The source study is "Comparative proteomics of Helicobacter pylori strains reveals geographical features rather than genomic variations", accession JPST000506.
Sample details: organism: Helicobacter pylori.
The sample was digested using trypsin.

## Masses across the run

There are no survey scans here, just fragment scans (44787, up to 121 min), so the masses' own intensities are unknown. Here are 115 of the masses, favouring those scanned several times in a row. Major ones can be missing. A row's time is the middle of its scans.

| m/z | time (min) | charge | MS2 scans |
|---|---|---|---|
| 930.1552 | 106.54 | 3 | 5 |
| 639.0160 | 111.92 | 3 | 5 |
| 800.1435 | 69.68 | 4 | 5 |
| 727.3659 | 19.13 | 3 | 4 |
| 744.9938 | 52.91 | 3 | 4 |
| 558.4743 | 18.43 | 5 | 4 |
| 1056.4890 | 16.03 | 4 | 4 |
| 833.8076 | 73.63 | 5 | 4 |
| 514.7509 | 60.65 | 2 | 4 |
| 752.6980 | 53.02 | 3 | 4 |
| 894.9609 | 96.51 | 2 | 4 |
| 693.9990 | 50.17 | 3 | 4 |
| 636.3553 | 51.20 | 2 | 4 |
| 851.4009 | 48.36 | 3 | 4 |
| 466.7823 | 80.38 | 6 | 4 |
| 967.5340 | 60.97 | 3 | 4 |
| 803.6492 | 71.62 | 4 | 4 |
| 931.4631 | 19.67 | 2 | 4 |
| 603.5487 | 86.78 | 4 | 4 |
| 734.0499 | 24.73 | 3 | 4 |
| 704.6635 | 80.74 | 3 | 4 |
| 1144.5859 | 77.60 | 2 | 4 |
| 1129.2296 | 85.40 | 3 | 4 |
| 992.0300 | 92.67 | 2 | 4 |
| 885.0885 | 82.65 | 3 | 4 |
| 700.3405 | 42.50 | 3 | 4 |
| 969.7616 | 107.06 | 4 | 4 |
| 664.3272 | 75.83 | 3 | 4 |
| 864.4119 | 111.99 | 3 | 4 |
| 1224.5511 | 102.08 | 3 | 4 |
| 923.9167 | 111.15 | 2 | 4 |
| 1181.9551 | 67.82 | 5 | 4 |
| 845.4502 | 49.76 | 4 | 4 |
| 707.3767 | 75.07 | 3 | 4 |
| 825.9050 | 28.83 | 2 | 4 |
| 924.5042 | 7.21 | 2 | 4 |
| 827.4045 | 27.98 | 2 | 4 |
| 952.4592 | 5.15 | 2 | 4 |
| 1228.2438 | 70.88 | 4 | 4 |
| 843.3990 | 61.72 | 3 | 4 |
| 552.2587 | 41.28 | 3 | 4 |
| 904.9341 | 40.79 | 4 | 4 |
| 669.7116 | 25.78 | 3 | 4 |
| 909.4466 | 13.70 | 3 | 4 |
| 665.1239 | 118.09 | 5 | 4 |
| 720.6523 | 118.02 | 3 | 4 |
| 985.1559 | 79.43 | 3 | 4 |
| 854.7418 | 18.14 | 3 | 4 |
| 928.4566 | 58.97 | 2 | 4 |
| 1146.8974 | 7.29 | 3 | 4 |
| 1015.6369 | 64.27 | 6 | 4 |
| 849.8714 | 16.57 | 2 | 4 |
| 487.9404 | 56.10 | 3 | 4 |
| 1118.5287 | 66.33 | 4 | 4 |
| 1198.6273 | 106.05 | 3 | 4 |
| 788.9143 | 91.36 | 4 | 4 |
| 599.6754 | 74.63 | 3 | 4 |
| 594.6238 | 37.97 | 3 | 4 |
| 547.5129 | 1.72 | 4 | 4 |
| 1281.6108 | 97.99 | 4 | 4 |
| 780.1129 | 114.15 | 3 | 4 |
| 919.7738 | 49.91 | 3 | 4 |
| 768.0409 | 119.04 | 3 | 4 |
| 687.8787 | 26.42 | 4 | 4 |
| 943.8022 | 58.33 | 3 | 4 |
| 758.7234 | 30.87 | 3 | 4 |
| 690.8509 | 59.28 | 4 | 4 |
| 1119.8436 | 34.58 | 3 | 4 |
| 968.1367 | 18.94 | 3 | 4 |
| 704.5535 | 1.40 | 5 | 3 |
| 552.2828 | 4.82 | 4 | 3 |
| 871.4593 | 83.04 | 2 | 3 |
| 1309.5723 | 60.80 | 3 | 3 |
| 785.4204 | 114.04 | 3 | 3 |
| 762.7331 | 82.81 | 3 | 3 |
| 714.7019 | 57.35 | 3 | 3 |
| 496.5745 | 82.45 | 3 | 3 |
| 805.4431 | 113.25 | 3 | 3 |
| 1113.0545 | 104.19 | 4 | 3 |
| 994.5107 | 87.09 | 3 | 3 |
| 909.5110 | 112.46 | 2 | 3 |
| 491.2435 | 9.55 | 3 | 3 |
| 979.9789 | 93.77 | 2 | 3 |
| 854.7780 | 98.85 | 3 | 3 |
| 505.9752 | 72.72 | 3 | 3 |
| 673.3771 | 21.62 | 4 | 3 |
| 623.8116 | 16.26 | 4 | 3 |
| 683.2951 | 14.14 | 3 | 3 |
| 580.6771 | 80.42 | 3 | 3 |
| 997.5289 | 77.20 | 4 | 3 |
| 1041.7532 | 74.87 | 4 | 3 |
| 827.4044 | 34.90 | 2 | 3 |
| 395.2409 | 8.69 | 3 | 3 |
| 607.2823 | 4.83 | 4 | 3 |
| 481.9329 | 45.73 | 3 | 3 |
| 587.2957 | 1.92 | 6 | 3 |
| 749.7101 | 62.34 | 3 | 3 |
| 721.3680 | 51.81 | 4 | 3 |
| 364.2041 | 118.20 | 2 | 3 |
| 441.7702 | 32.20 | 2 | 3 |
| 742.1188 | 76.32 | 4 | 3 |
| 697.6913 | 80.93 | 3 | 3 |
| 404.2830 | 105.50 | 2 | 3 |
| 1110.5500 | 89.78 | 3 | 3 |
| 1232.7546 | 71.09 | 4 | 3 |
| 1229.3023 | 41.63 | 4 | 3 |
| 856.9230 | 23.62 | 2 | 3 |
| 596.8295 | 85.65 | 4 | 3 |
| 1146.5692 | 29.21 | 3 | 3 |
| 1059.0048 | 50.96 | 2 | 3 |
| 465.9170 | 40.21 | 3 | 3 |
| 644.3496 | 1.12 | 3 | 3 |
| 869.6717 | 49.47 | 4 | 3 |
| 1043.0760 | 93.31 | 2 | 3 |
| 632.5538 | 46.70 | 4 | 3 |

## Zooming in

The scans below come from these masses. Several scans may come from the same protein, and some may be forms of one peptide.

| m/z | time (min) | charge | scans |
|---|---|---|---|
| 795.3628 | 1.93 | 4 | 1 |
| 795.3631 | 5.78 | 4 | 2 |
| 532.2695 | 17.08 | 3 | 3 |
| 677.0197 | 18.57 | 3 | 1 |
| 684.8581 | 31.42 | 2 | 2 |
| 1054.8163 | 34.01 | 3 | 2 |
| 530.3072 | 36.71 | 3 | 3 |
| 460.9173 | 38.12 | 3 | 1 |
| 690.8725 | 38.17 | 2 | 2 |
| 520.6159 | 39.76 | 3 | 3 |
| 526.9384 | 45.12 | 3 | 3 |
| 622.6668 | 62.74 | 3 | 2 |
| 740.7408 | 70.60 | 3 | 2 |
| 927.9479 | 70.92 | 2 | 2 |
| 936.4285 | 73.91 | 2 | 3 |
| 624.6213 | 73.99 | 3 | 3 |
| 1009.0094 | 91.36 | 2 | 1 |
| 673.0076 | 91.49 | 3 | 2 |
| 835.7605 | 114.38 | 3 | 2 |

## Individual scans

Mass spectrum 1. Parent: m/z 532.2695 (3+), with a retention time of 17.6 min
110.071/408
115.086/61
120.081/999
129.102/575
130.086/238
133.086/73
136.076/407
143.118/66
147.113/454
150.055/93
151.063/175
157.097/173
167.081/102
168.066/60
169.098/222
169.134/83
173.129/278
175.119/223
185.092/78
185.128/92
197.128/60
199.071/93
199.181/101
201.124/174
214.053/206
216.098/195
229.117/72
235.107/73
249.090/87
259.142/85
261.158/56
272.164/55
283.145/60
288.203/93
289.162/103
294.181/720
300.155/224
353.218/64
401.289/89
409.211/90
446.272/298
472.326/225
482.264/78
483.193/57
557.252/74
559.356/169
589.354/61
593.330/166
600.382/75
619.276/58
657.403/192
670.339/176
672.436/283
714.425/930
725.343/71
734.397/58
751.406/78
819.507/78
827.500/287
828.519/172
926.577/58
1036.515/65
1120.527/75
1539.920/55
Fragment assignments: [(147.113, "y1+ +K"), (294.181, "y2+ +F"), (409.211, "y3+ +D"), (593.330, "y5+ +AL"), (249.090, "b2+ +TM(+15.99)"), (129.102, "y1-H2O+"), (130.086, "y1-NH3+"), (185.092, "b2-CH4SO+"), (300.155, "int ALD"), (110.071, "immonium H"), (120.081, "immonium F")]
Best match: TM(+15.99)QDFHLIALDFK (0.99)
Protein: Pyridoxamine 5'-phosphate oxidase (HPATCC43504_01425, A0AAD1DFF4)

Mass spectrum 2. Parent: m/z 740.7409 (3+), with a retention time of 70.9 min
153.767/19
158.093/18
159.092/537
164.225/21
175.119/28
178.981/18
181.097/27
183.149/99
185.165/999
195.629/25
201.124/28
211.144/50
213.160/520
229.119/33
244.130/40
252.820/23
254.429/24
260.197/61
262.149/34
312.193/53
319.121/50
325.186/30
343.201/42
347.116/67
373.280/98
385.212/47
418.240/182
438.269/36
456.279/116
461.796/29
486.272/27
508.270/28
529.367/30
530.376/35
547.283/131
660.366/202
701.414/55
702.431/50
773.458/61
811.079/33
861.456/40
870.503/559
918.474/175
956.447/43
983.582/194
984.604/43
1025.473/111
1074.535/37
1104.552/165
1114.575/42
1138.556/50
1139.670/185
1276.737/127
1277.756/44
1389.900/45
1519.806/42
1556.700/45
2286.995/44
Fragment assignments: [(175.119, "y1+ +R"), (262.149, "y2+ +S"), (418.240, "y4+ +GV"), (547.283, "y5+ +E"), (660.366, "y6+ +I"), (870.503, "y8+ +PI"), (983.582, "y9+ +L"), (1139.670, "y11+ +GV"), (1276.737, "y12+ +H"), (213.160, "b2+ +IV"), (1138.556, "b11+"), (158.093, "y1-NH3+"), (185.165, "a2+"), (183.149, "int LP-CO"), (201.124, "int ID-CO"), (211.144, "int LP"), (229.119, "int ID"), (244.130, "int GVS")]
Best match: IVIDLM(+15.99)GADHGVLPIIEGVSR (0.99)
Protein: a variant or close relative of Phosphate acyltransferase (plsX, O24993)
Likely also present: VDKIPTLWC(+57.02)WGC(+57.02)GDGVILK (3+, m/z 739.71): y2+ 260.197, y3+ 373.280, b4+ 456.279, y5+ 529.367, y7+ 701.414, y9+ 918.474, y10+ 1104.552

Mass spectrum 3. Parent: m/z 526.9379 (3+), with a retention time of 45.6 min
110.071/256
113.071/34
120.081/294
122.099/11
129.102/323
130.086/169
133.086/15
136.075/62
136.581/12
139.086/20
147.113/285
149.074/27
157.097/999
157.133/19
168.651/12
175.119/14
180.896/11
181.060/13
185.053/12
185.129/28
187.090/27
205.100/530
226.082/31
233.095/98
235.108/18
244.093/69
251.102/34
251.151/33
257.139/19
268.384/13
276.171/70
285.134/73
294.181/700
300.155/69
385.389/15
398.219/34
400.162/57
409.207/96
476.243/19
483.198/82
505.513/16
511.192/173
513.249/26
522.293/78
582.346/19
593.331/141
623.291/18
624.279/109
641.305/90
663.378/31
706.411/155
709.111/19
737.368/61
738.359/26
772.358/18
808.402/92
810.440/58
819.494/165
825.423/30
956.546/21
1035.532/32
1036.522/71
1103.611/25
Relative to scan 1, the neutral mass is about 15.99 Da lighter. Recurring here: that scan's y1+, y2+, y3+ and y5+. Shifted by that mass: scan 1's b2+ to 233.095.
Fragment assignments: [(147.113, "y1+ +K"), (294.181, "y2+ +F"), (409.207, "y3+ +D"), (522.293, "y4+ +L"), (593.331, "y5+ +A"), (706.411, "y6+ +I"), (819.494, "y7+ +L"), (956.546, "y8+ +H"), (1103.611, "y9+ +F"), (233.095, "b2+ +TM"), (129.102, "y1-H2O+"), (130.086, "y1-NH3+"), (276.171, "y2-H2O+"), (205.100, "a2+"), (157.133, "int IA-CO"), (185.129, "int IA"), (244.093, "int QD"), (251.151, "int HL"), (257.139, "int FH-CO"), (285.134, "int FH"), (300.155, "int ALD"), (398.219, "int FHL"), (400.162, "int DFH"), (513.249, "int DFHL"), (110.071, "immonium H"), (120.081, "immonium F")]
Best match: TMQDFHLIALDFK (0.99)
Protein: Pyridoxamine 5'-phosphate oxidase (HPATCC43504_01425, A0AAD1DFF4)

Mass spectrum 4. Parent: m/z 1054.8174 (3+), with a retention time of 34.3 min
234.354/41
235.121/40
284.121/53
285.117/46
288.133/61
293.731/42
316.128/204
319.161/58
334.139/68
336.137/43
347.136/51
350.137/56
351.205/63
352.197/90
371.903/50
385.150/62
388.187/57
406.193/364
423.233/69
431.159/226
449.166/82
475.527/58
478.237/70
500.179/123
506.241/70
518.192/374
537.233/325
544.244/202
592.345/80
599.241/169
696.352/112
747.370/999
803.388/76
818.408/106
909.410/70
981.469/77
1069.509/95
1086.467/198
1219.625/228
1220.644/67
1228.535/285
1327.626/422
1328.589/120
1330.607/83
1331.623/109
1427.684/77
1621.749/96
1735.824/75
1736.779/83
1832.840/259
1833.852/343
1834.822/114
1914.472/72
Fragment assignments: [(319.161, "y3+ +DGK"), (406.193, "y4+ +S"), (537.233, "y5+ +M"), (747.370, "y7+ +PL"), (818.408, "y8+ +A"), (981.469, "y9+ +Y"), (1228.535, "y11+ +C(+57.02)S"), (1832.840, "y17+"), (334.139, "b3+ +EGF"), (449.166, "b4+ +D"), (1330.607, "b12+"), (1736.779, "b16+"), (388.187, "y4-H2O+"), (316.128, "b3-H2O+"), (431.159, "b4-H2O+"), (518.192, "b5-H2O+"), (909.410, "b17-H2O++"), (235.121, "int HP"), (347.136, "int SVC(+57.02)"), (350.137, "int FDS"), (352.197, "int TLH"), (423.233, "int ATLH"), (544.244, "int PLMSD"), (1833.852, "y17+ iso1")]
Best match: EGFDSVC(+57.02)LATLHPN(+0.98)GHVVC(+57.02)SYAPLMSDGK (0.90)
Protein: a variant or close relative of Pyridoxamine 5'-phosphate oxidase (HPATCC43504_01425, A0AAD1DFF4)

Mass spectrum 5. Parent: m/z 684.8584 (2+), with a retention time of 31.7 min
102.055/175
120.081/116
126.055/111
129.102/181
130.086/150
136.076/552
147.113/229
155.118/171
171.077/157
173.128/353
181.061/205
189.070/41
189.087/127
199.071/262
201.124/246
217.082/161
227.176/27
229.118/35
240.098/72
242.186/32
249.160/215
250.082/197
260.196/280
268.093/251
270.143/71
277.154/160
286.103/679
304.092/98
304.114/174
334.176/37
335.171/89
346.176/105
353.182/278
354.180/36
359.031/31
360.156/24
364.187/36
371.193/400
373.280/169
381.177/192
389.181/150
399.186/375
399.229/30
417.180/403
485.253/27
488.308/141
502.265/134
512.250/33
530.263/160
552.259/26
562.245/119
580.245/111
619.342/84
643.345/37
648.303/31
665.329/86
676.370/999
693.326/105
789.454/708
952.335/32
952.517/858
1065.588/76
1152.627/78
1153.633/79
Fragment assignments: [(147.113, "y1+ +K"), (260.196, "y2+ +L"), (373.280, "y3+ +I"), (488.308, "y4+ +D"), (619.342, "y5+ +M"), (676.370, "y6+ +G"), (789.454, "y7+ +L"), (952.517, "y8+ +Y"), (1152.627, "y10+ +SI"), (217.082, "b2+ +ES"), (304.114, "b3+ +S"), (129.102, "y1-H2O+"), (130.086, "y1-NH3+"), (242.186, "y2-H2O+"), (199.071, "b2-H2O+"), (286.103, "b3-H2O+"), (399.186, "b4-H2O+"), (562.245, "b5-H2O+"), (102.055, "a1+"), (189.087, "a2+"), (173.128, "int SI-CO"), (189.070, "int GM"), (201.124, "int SI"), (227.176, "int IL"), (229.118, "int DI"), (249.160, "int IY-CO"), (277.154, "int IY"), (334.176, "int YLG"), (346.176, "int SIY-H2O"), (360.156, "int MDI"), (364.187, "int SIY"), (417.180, "int LGMD"), (136.076, "immonium Y"), (1153.633, "y10+ iso1")]
Best match: ESSIYLGMDILK (0.99)
Protein: Phosphate acyltransferase (plsX, O24993)

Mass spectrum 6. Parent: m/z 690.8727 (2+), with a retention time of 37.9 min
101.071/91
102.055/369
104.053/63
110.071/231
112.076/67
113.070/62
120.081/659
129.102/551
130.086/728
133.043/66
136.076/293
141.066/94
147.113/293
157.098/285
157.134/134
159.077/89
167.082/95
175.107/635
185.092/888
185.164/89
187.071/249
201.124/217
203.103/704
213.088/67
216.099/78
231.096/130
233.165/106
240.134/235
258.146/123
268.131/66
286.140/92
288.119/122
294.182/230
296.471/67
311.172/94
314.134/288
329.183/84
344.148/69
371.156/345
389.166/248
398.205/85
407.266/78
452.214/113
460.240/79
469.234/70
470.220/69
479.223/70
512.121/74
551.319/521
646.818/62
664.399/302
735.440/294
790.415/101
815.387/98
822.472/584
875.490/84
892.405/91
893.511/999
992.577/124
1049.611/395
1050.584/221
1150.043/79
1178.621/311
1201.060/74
Fragment assignments: [(147.113, "y1+ +K"), (294.182, "y2+ +F"), (407.266, "y3+ +I"), (551.319, "y5+ +GS"), (664.399, "y6+ +I"), (735.440, "y7+ +A"), (822.472, "y8+ +S"), (893.511, "y9+ +A"), (992.577, "y10+ +V"), (203.103, "b2+ +TT"), (389.166, "b4+ +EG"), (129.102, "y1-H2O+"), (130.086, "y1-NH3+"), (875.490, "y9-H2O+"), (185.092, "b2-H2O+"), (314.134, "b3-H2O+"), (371.156, "b4-H2O+"), (470.220, "b5-H2O+"), (175.107, "a2+"), (141.066, "int AS-H2O"), (157.098, "int GV"), (159.077, "int AS"), (187.071, "int EG"), (201.124, "int SI"), (213.088, "int TE-H2O"), (231.096, "int TE"), (240.134, "int VAS-H2O"), (258.146, "int VAS"), (268.131, "int EGV-H2O"), (286.140, "int EGV"), (288.119, "int TEG"), (329.183, "int VASA"), (102.055, "immonium E"), (120.081, "immonium F")]
Best match: TTEGVASAIGSIFK (0.99)
Protein: Phosphate acyltransferase (plsX, O24993)

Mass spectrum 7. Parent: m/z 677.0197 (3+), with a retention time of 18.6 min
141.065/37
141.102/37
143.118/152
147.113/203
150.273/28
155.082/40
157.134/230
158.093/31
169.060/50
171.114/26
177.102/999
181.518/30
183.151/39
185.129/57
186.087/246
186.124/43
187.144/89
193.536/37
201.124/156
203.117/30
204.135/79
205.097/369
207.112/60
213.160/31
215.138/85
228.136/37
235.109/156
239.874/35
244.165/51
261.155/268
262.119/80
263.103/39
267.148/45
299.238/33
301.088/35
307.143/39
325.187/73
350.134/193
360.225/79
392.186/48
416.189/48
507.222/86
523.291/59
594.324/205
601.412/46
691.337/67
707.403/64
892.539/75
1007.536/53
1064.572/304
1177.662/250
Fragment assignments: [(147.113, "y1+ +K"), (204.135, "y2+ +G"), (261.155, "y3+ +G"), (360.225, "y4+ +V"), (523.291, "y5+ +Y"), (594.324, "y6+ +A"), (707.403, "y7+ +I"), (1064.572, "y10+ +GDK(+57.02)"), (1177.662, "y11+ +L"), (205.097, "b2+ +GF"), (262.119, "b3+ +G"), (186.124, "y2-H2O+"), (177.102, "a2+"), (143.118, "int LG-CO"), (157.134, "int IA-CO"), (158.093, "int GQ-CO"), (171.114, "int LG"), (185.129, "int IA"), (186.087, "int GQ"), (207.112, "int AY-CO"), (235.109, "int AY"), (350.134, "int AYD")]
Best match: GFGQAYDILGDK(+57.02)IAYVGGK (0.65); else GFGQAYDILGD(+57.02)KIAYVGGK (0.05)
The doubt is over which residue is modified.
Protein: Pyridoxamine 5'-phosphate oxidase (HPATCC43504_01425, A0AAD1DFF4), if the peptide is right

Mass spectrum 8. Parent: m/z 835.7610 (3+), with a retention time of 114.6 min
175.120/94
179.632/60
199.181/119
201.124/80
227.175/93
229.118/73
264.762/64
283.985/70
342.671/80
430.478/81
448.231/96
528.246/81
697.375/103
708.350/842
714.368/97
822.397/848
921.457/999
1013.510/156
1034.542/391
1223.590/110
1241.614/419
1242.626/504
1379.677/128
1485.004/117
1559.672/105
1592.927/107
Fragment assignments: [(175.120, "y1+ +R"), (448.231, "y3+ +C(+57.02)L"), (708.350, "y5+ +PY"), (822.397, "y6+ +N"), (921.457, "y7+ +V"), (1034.542, "y8+ +L"), (1379.677, "y11+ +DMV"), (227.175, "b2+ +LI"), (714.368, "b7+"), (1013.510, "b10+ +PMA"), (1241.614, "b12+ +LD"), (1223.590, "b12-H2O+"), (199.181, "a2+"), (201.124, "int LD-CO"), (229.118, "int LD"), (528.246, "int PMALD"), (1242.626, "b12+ iso1")]
Best match: LIGQTNSPMALDMVLVNPYC(+57.02)LR (0.99)
Protein: Flagellar assembly factor FliW (fliW1, A0AAD1G3J8)

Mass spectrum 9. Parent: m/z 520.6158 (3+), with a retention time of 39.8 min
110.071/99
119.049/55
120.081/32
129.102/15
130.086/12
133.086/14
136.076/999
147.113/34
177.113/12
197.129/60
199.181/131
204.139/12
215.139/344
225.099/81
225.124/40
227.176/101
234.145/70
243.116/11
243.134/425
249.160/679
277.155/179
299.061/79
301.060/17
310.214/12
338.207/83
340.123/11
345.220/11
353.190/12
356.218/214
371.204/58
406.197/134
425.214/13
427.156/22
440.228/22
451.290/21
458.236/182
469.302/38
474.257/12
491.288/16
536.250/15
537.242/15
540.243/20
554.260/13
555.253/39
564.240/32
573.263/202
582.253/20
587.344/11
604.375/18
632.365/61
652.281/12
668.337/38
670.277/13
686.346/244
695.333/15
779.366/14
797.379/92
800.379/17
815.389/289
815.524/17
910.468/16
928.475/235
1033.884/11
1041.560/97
Fragment assignments: [(147.113, "y1+ +K"), (234.145, "y2+ +S"), (371.204, "y3+ +H"), (458.236, "y4+ +S"), (573.263, "y5+ +D"), (686.346, "y6+ +L"), (815.389, "y7+ +E"), (928.475, "y8+ +L"), (1041.560, "y9+ +L"), (277.155, "b2+ +YI"), (406.197, "b3+ +E"), (632.365, "b5+ +LL"), (129.102, "y1-H2O+"), (130.086, "y1-NH3+"), (353.190, "y3-H2O+"), (440.228, "y4-H2O+"), (555.253, "y5-H2O+"), (668.337, "y6-H2O+"), (797.379, "y7-H2O+"), (910.468, "y8-H2O+"), (249.160, "a2+"), (604.375, "a5+"), (199.181, "int LL-CO"), (215.139, "int IE-CO"), (225.099, "int SH"), (225.124, "int IE-H2O"), (227.176, "int LL"), (243.134, "int IE"), (338.207, "int IEL-H2O"), (340.123, "int DSH"), (356.218, "int IEL"), (427.156, "int DSHS"), (469.302, "int IELL"), (110.071, "immonium H"), (136.076, "immonium Y")]
Best match: YIELLLELDSHSK (0.99)
Protein: Flagellar assembly factor FliW (fliW1, A0AAD1G3J8)

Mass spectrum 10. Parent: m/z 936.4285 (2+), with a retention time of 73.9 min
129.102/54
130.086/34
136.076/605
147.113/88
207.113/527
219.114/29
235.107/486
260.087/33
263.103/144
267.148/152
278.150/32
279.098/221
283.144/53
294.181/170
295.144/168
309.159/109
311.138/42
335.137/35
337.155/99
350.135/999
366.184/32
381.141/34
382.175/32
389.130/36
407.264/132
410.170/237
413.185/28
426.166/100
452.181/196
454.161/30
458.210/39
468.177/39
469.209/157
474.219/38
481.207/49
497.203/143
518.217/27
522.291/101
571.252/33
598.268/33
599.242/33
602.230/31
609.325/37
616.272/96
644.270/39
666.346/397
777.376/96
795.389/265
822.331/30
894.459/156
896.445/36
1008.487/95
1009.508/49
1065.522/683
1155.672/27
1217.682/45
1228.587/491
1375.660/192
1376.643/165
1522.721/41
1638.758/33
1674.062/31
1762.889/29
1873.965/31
Fragment assignments: [(147.113, "y1+ +K"), (294.181, "y2+ +F"), (407.264, "y3+ +I"), (522.291, "y4+ +D"), (609.325, "y5+ +S"), (666.346, "y6+ +G"), (795.389, "y7+ +E"), (894.459, "y8+ +V"), (1065.522, "y10+ +GN"), (1228.587, "y11+ +Y"), (1375.660, "y12+ +F"), (1522.721, "y13+ +F"), (235.107, "b2+ +AY"), (350.135, "b3+ +D"), (497.203, "b4+ +F"), (644.270, "b5+ +F"), (129.102, "y1-H2O+"), (130.086, "y1-NH3+"), (777.376, "y7-H2O+"), (207.113, "a2+"), (469.209, "a4+"), (260.087, "int GSD"), (263.103, "int DF"), (267.148, "int FF-CO"), (279.098, "int YD"), (283.144, "int FY-CO"), (295.144, "int FF"), (311.138, "int FY"), (335.137, "int YGN"), (389.130, "int EGSD"), (410.170, "int DFF"), (426.166, "int YDF"), (458.210, "int FFY"), (136.076, "immonium Y")]
Best match: AYDFFYGNVEGSDIFK (0.99)
Protein: Phosphate acyltransferase (plsX, O24993)

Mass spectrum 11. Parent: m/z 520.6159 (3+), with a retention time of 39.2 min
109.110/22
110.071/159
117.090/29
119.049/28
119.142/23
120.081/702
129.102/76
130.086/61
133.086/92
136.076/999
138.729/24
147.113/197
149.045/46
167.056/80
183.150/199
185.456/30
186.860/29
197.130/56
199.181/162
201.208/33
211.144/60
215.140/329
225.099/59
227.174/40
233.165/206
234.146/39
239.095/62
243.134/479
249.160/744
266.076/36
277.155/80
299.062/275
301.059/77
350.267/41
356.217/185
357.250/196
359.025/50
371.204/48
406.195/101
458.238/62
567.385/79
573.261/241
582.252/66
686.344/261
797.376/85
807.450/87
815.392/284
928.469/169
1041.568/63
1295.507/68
Same precursor as scan 9. Recurring here: that scan's y2+, y3+, y4+, y5+, y6+, y7+, y8+ and y9+.
Fragment assignments: [(147.113, "y1+ +K"), (234.146, "y2+ +S"), (371.204, "y3+ +H"), (458.238, "y4+ +S"), (573.261, "y5+ +D"), (686.344, "y6+ +L"), (815.392, "y7+ +E"), (928.469, "y8+ +L"), (1041.568, "y9+ +L"), (277.155, "b2+ +YI"), (406.195, "b3+ +E"), (129.102, "y1-H2O+"), (130.086, "y1-NH3+"), (797.376, "y7-H2O+"), (249.160, "a2+"), (199.181, "int LL-CO"), (215.140, "int IE-CO"), (225.099, "int SH"), (227.174, "int LL"), (243.134, "int IE"), (356.217, "int IEL"), (110.071, "immonium H"), (136.076, "immonium Y")]
Best match: YIELLLELDSHSK (0.99)
Protein: Flagellar assembly factor FliW (fliW1, A0AAD1G3J8)

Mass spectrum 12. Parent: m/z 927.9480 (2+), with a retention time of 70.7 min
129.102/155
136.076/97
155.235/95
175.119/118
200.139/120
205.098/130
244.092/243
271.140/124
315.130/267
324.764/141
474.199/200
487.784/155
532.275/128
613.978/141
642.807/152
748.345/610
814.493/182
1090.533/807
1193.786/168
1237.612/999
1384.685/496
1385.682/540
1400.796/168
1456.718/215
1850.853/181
Fragment assignments: [(175.119, "y1+ +R"), (532.275, "y4+ +EVE"), (748.345, "y6+ +SE"), (1090.533, "y9+ +TQL"), (1237.612, "y10+ +F"), (1384.685, "y11+ +F"), (271.140, "b3+ +GVN"), (129.102, "a2+"), (244.092, "int NE"), (315.130, "int NEA"), (1385.682, "y11+ iso1")]
Best match: GVNEAFFTQLSEEVER (0.90)
Protein: DUF2443 domain-containing protein (B0X64_07690, A0A024CAU4)

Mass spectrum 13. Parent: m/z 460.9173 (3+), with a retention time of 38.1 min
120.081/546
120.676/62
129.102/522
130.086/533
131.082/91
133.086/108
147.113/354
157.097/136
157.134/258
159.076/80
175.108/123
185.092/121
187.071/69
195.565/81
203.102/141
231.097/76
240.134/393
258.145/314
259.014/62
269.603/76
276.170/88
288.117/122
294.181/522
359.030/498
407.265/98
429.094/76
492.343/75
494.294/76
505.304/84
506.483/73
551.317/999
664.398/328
The same neutral mass as scan 6, in a different charge state and at about the same time. Recurring here: scan 6's b2+, y1+, y2+, y3+, y5+ and y6+.
Fragment assignments: [(147.113, "y1+ +K"), (294.181, "y2+ +F"), (407.265, "y3+ +I"), (494.294, "y4+ +S"), (551.317, "y5+ +G"), (664.398, "y6+ +I"), (203.102, "b2+ +TT"), (129.102, "y1-H2O+"), (130.086, "y1-NH3+"), (276.170, "y2-H2O+"), (185.092, "b2-H2O+"), (175.108, "a2+"), (131.082, "int AS-CO"), (157.097, "int GV"), (159.076, "int AS"), (187.071, "int EG"), (231.097, "int TE"), (240.134, "int VAS-H2O"), (258.145, "int VAS"), (288.117, "int TEG"), (120.081, "immonium F")]
Best match: TTEGVASAIGSIFK (0.99)
Protein: Phosphate acyltransferase (plsX, O24993)

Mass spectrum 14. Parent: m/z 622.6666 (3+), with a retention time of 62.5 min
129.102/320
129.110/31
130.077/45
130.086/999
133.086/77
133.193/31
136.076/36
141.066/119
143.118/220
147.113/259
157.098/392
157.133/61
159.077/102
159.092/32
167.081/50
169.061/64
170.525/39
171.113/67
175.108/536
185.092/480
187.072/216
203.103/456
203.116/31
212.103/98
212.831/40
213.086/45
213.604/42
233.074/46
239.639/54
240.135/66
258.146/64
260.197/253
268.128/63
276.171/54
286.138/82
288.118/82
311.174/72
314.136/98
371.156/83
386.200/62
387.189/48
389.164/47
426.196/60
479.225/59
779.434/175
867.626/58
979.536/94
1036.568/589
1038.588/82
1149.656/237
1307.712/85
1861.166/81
Relative to scan 6, this peptide measures about 485.25 Da heavier. The peaks in common include that scan's b2+, b4+ and y1+. Shifted by that mass: that scan's y2+ to 779.434 (y6+ here), y5+ to 1036.568 (y9+ here), y6+ to 1149.656 (y10+ here), y8+ to 1307.712 (y12+ here).
Fragment assignments: [(147.113, "y1+ +K"), (260.197, "y2+ +I"), (779.434, "y6+"), (979.536, "y8+ +SI"), (1036.568, "y9+ +G"), (1149.656, "y10+ +I"), (1307.712, "y12+ +SA"), (203.103, "b2+ +TT"), (389.164, "b4+ +EG"), (129.102, "y1-H2O+"), (130.086, "y1-NH3+"), (185.092, "b2-H2O+"), (314.136, "b3-H2O+"), (371.156, "b4-H2O+"), (175.108, "a2+"), (141.066, "int AS-H2O"), (143.118, "int VA-CO"), (157.098, "int GV"), (159.077, "int AS"), (169.061, "int EG-H2O"), (171.113, "int VA"), (187.072, "int EG"), (240.135, "int VAS-H2O"), (258.146, "int VAS"), (268.128, "int EGV-H2O"), (276.171, "int FK"), (286.138, "int EGV"), (288.118, "int TEG"), (387.189, "int TEGV")]
Best match: TTEGVASAIGSIFKDEIK (0.99)
Protein: Phosphate acyltransferase (plsX, O24993)

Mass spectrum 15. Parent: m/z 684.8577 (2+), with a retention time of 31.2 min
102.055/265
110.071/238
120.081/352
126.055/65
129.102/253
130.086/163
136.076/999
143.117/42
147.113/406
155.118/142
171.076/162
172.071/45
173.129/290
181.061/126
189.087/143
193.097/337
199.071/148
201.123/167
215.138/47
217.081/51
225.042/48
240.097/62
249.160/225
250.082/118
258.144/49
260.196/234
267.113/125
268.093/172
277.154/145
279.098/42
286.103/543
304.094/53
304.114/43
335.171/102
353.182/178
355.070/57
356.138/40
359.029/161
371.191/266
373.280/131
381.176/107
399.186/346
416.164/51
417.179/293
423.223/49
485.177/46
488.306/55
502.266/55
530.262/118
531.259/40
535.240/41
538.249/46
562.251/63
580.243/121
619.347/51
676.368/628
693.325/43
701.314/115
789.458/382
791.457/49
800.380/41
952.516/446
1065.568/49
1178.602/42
Same precursor as scan 5. Shared peaks include scan 5's y1+, y2+, y3+, y4+, y5+, y6+, y7+ and y8+.
Fragment assignments: [(147.113, "y1+ +K"), (260.196, "y2+ +L"), (373.280, "y3+ +I"), (488.306, "y4+ +D"), (619.347, "y5+ +M"), (676.368, "y6+ +G"), (789.458, "y7+ +L"), (952.516, "y8+ +Y"), (217.081, "b2+ +ES"), (304.114, "b3+ +S"), (129.102, "y1-H2O+"), (130.086, "y1-NH3+"), (199.071, "b2-H2O+"), (286.103, "b3-H2O+"), (399.186, "b4-H2O+"), (562.251, "b5-H2O+"), (102.055, "a1+"), (189.087, "a2+"), (173.129, "int SI-CO"), (201.123, "int SI"), (249.160, "int IY-CO"), (277.154, "int IY"), (304.094, "int GMD"), (417.179, "int LGMD"), (136.076, "immonium Y")]
Best match: ESSIYLGMDILK (0.99)
Protein: Phosphate acyltransferase (plsX, O24993)

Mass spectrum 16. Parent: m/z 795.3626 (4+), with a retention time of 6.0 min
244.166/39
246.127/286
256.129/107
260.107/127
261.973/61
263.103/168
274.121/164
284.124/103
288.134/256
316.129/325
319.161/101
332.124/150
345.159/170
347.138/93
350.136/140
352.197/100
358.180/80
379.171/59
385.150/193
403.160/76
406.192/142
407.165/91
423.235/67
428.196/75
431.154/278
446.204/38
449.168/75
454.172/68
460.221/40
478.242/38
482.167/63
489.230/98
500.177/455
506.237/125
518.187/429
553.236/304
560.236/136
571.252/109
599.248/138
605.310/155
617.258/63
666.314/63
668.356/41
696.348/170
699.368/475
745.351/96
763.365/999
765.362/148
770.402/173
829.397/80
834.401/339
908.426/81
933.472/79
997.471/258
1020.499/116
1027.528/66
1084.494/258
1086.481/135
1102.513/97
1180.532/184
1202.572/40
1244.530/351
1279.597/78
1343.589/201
Against scan 4, the neutral mass is about 15.99 Da heavier. The peaks in common include that scan's b4+, y3+ and y4+. Moved by the same mass: that scan's y5+ to 553.236, y7+ to 763.365, y8+ to 834.401, y9+ to 997.471, y11+ to 1244.530.
Fragment assignments: [(319.161, "y3+ +DGK"), (406.192, "y4+ +S"), (553.236, "y5+ +M(+15.99)"), (666.314, "y6+ +L"), (763.365, "y7+ +P"), (834.401, "y8+ +A"), (997.471, "y9+ +Y"), (1084.494, "y10+ +S"), (1244.530, "y11+ +C(+57.02)"), (1343.589, "y12+ +V"), (449.168, "b4+"), (489.230, "y5-CH4SO+"), (699.368, "y7-CH4SO+"), (745.351, "y7-H2O+"), (770.402, "y8-CH4SO+"), (933.472, "y9-CH4SO+"), (1020.499, "y10-CH4SO+"), (1180.532, "y11-CH4SO+"), (1279.597, "y12-CH4SO+"), (316.129, "b3-H2O+"), (431.154, "b4-H2O+"), (518.187, "b5-H2O+"), (617.258, "b6-H2O+"), (246.127, "int C(+57.02)L-CO"), (260.107, "int VC(+57.02)"), (263.103, "int FD"), (274.121, "int C(+57.02)L"), (332.124, "int FDS-H2O"), (345.159, "int C(+57.02)LA"), (347.138, "int SVC(+57.02)"), (350.136, "int FDS"), (352.197, "int TLH"), (358.180, "int PLM(+15.99)"), (407.165, "int HPN(+0.98)G"), (423.235, "int ATLH"), (446.204, "int C(+57.02)LAT"), (460.221, "int SVC(+57.02)L"), (482.167, "int C(+57.02)SYA"), (506.237, "int PN(+0.98)GHV"), (560.236, "int PLM(+15.99)SD")]
Best match: EGFDSVC(+57.02)LATLHPN(+0.98)GHVVC(+57.02)SYAPLM(+15.99)SDGK (0.90)
Protein: a variant or close relative of Pyridoxamine 5'-phosphate oxidase (HPATCC43504_01425, A0AAD1DFF4)

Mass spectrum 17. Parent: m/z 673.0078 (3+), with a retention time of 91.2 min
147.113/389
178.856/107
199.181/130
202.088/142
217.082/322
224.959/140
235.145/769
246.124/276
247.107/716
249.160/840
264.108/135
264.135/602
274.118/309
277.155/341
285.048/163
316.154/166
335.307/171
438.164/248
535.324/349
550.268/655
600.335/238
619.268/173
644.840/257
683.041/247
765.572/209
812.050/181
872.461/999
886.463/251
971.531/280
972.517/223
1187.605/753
Fragment assignments: [(147.113, "y1+ +K"), (535.324, "y5+"), (872.461, "y8+ +AEH"), (971.531, "y9+ +V"), (1187.605, "y11+ +SE"), (274.118, "b2-H2O+"), (438.164, "b3-NH3+"), (550.268, "b4-H2O+"), (264.135, "a2+"), (217.082, "int SE"), (249.160, "int YI-CO"), (277.155, "int YI")]
Best match: QYYIYVSEVAEHFAGLK (0.90)
Protein: Pyridoxamine 5'-phosphate oxidase (HPATCC43504_01425, A0AAD1DFF4)

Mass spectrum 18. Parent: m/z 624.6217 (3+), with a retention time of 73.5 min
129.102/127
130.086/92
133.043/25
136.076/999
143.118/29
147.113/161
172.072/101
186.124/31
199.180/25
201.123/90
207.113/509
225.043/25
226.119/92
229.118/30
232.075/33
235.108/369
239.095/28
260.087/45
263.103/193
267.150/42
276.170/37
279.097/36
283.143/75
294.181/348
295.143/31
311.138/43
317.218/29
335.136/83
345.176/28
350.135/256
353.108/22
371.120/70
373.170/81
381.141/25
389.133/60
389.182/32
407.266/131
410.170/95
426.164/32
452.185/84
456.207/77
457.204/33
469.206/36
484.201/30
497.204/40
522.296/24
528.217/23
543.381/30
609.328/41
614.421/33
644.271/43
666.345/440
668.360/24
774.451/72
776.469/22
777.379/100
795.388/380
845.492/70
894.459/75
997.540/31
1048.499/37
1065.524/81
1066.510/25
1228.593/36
The same neutral mass as scan 10, in a different charge state and at about the same time. Shared peaks include that scan's y3+, y4+, y5+, y6+, y7+, y8+, y10+ and y11+.
Fragment assignments: [(147.113, "y1+ +K"), (294.181, "y2+ +F"), (407.266, "y3+ +I"), (522.296, "y4+ +D"), (609.328, "y5+ +S"), (666.345, "y6+ +G"), (795.388, "y7+ +E"), (894.459, "y8+ +V"), (1065.524, "y10+ +GN"), (1228.593, "y11+ +Y"), (235.108, "b2+ +AY"), (350.135, "b3+ +D"), (497.204, "b4+ +F"), (644.271, "b5+ +F"), (129.102, "y1-H2O+"), (130.086, "y1-NH3+"), (276.170, "y2-H2O+"), (777.379, "y7-H2O+"), (1048.499, "y10-NH3+"), (207.113, "a2+"), (469.206, "a4+"), (172.072, "int GN"), (201.123, "int VE-CO"), (229.118, "int VE"), (260.087, "int GSD"), (263.103, "int DF"), (267.150, "int FF-CO"), (279.097, "int YD"), (283.143, "int FY-CO"), (295.143, "int FF"), (311.138, "int FY"), (335.136, "int YGN"), (373.170, "int VEGS"), (389.133, "int EGSD"), (410.170, "int DFF"), (426.164, "int YDF"), (136.076, "immonium Y")]
Best match: AYDFFYGNVEGSDIFK (0.99)
Protein: Phosphate acyltransferase (plsX, O24993)

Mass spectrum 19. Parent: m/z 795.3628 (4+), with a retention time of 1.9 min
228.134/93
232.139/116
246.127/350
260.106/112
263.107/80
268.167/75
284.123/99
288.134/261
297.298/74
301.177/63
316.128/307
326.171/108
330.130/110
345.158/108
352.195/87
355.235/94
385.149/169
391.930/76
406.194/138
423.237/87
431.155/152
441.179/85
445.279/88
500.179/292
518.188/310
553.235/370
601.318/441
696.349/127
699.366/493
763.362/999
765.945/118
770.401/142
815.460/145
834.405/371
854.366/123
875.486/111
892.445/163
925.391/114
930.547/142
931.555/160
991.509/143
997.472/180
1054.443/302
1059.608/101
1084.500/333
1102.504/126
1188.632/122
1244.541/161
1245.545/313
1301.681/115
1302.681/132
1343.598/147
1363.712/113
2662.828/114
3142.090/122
Same precursor as scan 16, but 4 min earlier. Recurring here: scan 16's y4+, y5+, y7+, y8+, y9+, y10+, y11+ and y12+.
Fragment assignments: [(406.194, "y4+"), (553.235, "y5+ +M(+15.99)"), (763.362, "y7+ +PL"), (834.405, "y8+ +A"), (997.472, "y9+ +Y"), (1084.500, "y10+ +S"), (1244.541, "y11+ +C(+57.02)"), (1343.598, "y12+ +V"), (699.366, "y7-CH4SO+"), (770.401, "y8-CH4SO+"), (316.128, "b3-H2O+"), (431.155, "b4-H2O+"), (518.188, "b5-H2O+"), (345.158, "int C(+57.02)LA"), (423.237, "int ATLH")]
Best match: EGFDSVC(+57.02)LATLHPN(+0.98)GHVVC(+57.02)SYAPLM(+15.99)SDGK (0.90)
Protein: a variant or close relative of Pyridoxamine 5'-phosphate oxidase (HPATCC43504_01425, A0AAD1DFF4)

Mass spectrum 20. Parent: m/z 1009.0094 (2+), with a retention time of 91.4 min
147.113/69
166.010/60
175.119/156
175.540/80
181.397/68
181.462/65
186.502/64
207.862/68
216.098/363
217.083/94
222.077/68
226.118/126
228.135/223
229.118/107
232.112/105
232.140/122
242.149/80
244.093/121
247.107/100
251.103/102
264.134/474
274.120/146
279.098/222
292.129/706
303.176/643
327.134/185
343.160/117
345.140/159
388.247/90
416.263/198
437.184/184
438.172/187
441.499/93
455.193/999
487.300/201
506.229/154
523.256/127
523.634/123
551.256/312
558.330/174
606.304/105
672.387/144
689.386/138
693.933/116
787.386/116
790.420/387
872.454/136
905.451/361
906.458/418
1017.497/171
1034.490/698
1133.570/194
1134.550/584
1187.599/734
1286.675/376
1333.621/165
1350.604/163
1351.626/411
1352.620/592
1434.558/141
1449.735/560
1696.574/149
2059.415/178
The same neutral mass as scan 17, at another charge and at about the same time. Shared peaks include that scan's y1+, y8+ and y11+.
Fragment assignments: [(147.113, "y1+ +K"), (672.387, "y6+"), (872.454, "y8+ +AE"), (1187.599, "y11+ +SEV"), (1286.675, "y12+ +V"), (1449.735, "y13+ +Y"), (292.129, "b2+ +QY"), (455.193, "b3+ +Y"), (274.120, "b2-H2O+"), (437.184, "b3-H2O+"), (551.256, "b4-NH3+"), (264.134, "a2+"), (242.149, "int AGL")]
Best match: QYYIYVSEVAEHFAGLK (0.99)
Protein: Pyridoxamine 5'-phosphate oxidase (HPATCC43504_01425, A0AAD1DFF4)
Likely also present: YDVQVAIHTDTLNEAGC(+57.02)VEDTMAAIAGR (3+, m/z 1007.48): y1+ 175.119, y2+ 232.140, b2+ 279.098, y3+ 303.176, y4+ 416.263, y5+ 487.300, y8+ 790.420, y9+ 905.451, y10+ 1034.490

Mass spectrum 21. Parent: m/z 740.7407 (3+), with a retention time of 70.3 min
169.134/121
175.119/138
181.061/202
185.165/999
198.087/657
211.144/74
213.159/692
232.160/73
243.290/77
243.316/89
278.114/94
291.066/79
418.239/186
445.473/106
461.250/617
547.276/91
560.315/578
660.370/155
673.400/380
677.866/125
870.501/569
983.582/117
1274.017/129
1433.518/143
The same precursor as scan 2. Shared peaks include that scan's b2+, y1+, y4+, y5+, y6+, y8+ and y9+.
Fragment assignments: [(175.119, "y1+ +R"), (418.239, "y4+ +GVS"), (547.276, "y5+ +E"), (660.370, "y6+ +I"), (870.501, "y8+ +PI"), (983.582, "y9+ +L"), (213.159, "b2+ +IV"), (185.165, "a2+"), (211.144, "int LP")]
Best match: IVIDLM(+15.99)GADHGVLPIIEGVSR (0.90)
Protein: a variant or close relative of Phosphate acyltransferase (plsX, O24993)

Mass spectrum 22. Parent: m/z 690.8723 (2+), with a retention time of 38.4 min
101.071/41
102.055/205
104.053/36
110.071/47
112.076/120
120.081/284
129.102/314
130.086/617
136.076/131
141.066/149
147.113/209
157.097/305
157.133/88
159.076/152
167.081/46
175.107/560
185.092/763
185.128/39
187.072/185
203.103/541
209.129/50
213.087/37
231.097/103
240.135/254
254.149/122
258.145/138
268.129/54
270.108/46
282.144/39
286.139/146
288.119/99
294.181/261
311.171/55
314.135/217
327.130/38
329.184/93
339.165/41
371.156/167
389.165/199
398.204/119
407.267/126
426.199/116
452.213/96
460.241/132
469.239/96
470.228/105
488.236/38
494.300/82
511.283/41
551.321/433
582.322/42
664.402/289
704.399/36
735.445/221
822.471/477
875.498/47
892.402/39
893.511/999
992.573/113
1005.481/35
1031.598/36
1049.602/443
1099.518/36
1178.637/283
Same neutral mass as scan 13, at another charge and at about the same time. Shared peaks include scan 13's b2+, y1+, y2+, y3+, y4+, y5+ and y6+.
Fragment assignments: [(147.113, "y1+ +K"), (294.181, "y2+ +F"), (407.267, "y3+ +I"), (494.300, "y4+ +S"), (551.321, "y5+ +G"), (664.402, "y6+ +I"), (735.445, "y7+ +A"), (822.471, "y8+ +S"), (893.511, "y9+ +A"), (992.573, "y10+ +V"), (1049.602, "y11+ +G"), (1178.637, "y12+ +E"), (203.103, "b2+ +TT"), (389.165, "b4+ +EG"), (488.236, "b5+ +V"), (129.102, "y1-H2O+"), (130.086, "y1-NH3+"), (875.498, "y9-H2O+"), (1031.598, "y11-H2O+"), (185.092, "b2-H2O+"), (314.135, "b3-H2O+"), (371.156, "b4-H2O+"), (470.228, "b5-H2O+"), (175.107, "a2+"), (460.241, "a5+"), (141.066, "int AS-H2O"), (157.097, "int GV"), (157.133, "int AI-CO"), (159.076, "int AS"), (185.128, "int AI"), (187.072, "int EG"), (213.087, "int TE-H2O"), (231.097, "int TE"), (240.135, "int VAS-H2O"), (258.145, "int VAS"), (268.129, "int EGV-H2O"), (270.108, "int TEG-H2O"), (286.139, "int EGV"), (288.119, "int TEG"), (329.184, "int VASA"), (102.055, "immonium E"), (120.081, "immonium F")]
Best match: TTEGVASAIGSIFK (0.99)
Protein: Phosphate acyltransferase (plsX, O24993)

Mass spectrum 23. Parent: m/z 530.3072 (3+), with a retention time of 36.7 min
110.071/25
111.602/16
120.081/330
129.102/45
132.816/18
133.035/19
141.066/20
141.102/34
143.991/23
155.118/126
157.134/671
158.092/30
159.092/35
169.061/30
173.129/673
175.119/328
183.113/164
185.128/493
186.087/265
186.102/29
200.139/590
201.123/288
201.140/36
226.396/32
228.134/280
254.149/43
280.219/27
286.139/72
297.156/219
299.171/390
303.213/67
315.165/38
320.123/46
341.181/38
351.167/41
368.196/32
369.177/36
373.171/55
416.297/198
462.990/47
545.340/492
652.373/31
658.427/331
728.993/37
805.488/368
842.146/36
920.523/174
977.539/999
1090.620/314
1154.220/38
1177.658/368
Fragment assignments: [(175.119, "y1+ +R"), (303.213, "y2+ +K"), (416.297, "y3+ +I"), (545.340, "y4+ +E"), (658.427, "y5+ +I"), (805.488, "y6+ +F"), (920.523, "y7+ +D"), (977.539, "y8+ +G"), (1090.620, "y9+ +L"), (1177.658, "y10+ +S"), (185.128, "b2+ +LA"), (299.171, "b3+ +N"), (158.092, "y1-NH3+"), (200.139, "y3-NH3++"), (652.373, "b7-NH3+"), (157.134, "a2+"), (173.129, "int LS-CO"), (183.113, "int LS-H2O"), (186.087, "int AN"), (201.123, "int LS"), (228.134, "int NL"), (286.139, "int LGD"), (297.156, "int NLS-H2O"), (315.165, "int NLS"), (320.123, "int GDF"), (373.171, "int SLGD"), (120.081, "immonium F")]
Best match: LANLSLGDFIEIKR (0.99)
Protein: DUF2443 domain-containing protein (B0X64_07690, A0A024CAU4)

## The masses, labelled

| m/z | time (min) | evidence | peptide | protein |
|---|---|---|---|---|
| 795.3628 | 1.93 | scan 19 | EGFDSVC(+57.02)LATLHPN(+0.98)GHVVC(+57.02)SYAPLM(+15.99)SDGK | a variant or close relative of Pyridoxamine 5'-phosphate oxidase (A0AAD1DFF4) |
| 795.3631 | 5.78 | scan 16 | EGFDSVC(+57.02)LATLHPN(+0.98)GHVVC(+57.02)SYAPLM(+15.99)SDGK | a variant or close relative of Pyridoxamine 5'-phosphate oxidase (A0AAD1DFF4) |
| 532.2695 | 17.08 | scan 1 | TM(+15.99)QDFHLIALDFK | Pyridoxamine 5'-phosphate oxidase (A0AAD1DFF4) |
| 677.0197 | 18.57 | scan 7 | GFGQAYDILGDK(+57.02)IAYVGGK (uncertain) | Pyridoxamine 5'-phosphate oxidase (A0AAD1DFF4), if the peptide is right |
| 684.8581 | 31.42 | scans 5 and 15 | ESSIYLGMDILK | plsX |
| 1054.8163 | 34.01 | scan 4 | EGFDSVC(+57.02)LATLHPN(+0.98)GHVVC(+57.02)SYAPLMSDGK | a variant or close relative of Pyridoxamine 5'-phosphate oxidase (A0AAD1DFF4) |
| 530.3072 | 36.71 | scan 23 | LANLSLGDFIEIKR | DUF2443 domain-containing protein (A0A024CAU4) |
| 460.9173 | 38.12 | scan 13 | TTEGVASAIGSIFK | plsX |
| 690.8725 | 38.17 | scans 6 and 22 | TTEGVASAIGSIFK | plsX |
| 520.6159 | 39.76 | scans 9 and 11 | YIELLLELDSHSK | fliW1 |
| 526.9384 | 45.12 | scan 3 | TMQDFHLIALDFK | Pyridoxamine 5'-phosphate oxidase (A0AAD1DFF4) |
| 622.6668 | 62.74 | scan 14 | TTEGVASAIGSIFKDEIK | plsX |
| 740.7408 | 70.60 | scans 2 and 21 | IVIDLM(+15.99)GADHGVLPIIEGVSR | a variant or close relative of plsX |
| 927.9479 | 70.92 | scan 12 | GVNEAFFTQLSEEVER | DUF2443 domain-containing protein (A0A024CAU4) |
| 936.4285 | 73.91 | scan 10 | AYDFFYGNVEGSDIFK | plsX |
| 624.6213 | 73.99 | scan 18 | AYDFFYGNVEGSDIFK | plsX |
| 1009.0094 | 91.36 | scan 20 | QYYIYVSEVAEHFAGLK | Pyridoxamine 5'-phosphate oxidase (A0AAD1DFF4) |
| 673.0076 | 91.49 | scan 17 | QYYIYVSEVAEHFAGLK | Pyridoxamine 5'-phosphate oxidase (A0AAD1DFF4) |
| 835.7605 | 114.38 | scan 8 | LIGQTNSPMALDMVLVNPYC(+57.02)LR | fliW1 |

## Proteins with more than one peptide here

- Scans 1, 3, 4, 16, 17, 19 and 20: 3 peptides of Pyridoxamine 5'-phosphate oxidase (HPATCC43504_01425, A0AAD1DFF4) or of its close relatives. Scan 7 may belong here too.
- Scans 2, 5, 6, 10, 13, 14, 15, 18, 21 and 22: 5 peptides of Phosphate acyltransferase (plsX, O24993) or of its close relatives.
- Scans 8, 9 and 11: 2 peptides of Flagellar assembly factor FliW (fliW1, A0AAD1G3J8). These scans cover residues 30-51 and 60-72 of its 135 residues.
- Scans 12 and 23: 2 peptides of DUF2443 domain-containing protein (B0X64_07690, A0A024CAU4). These scans cover residues 25-38 and 46-61 of its 79 residues.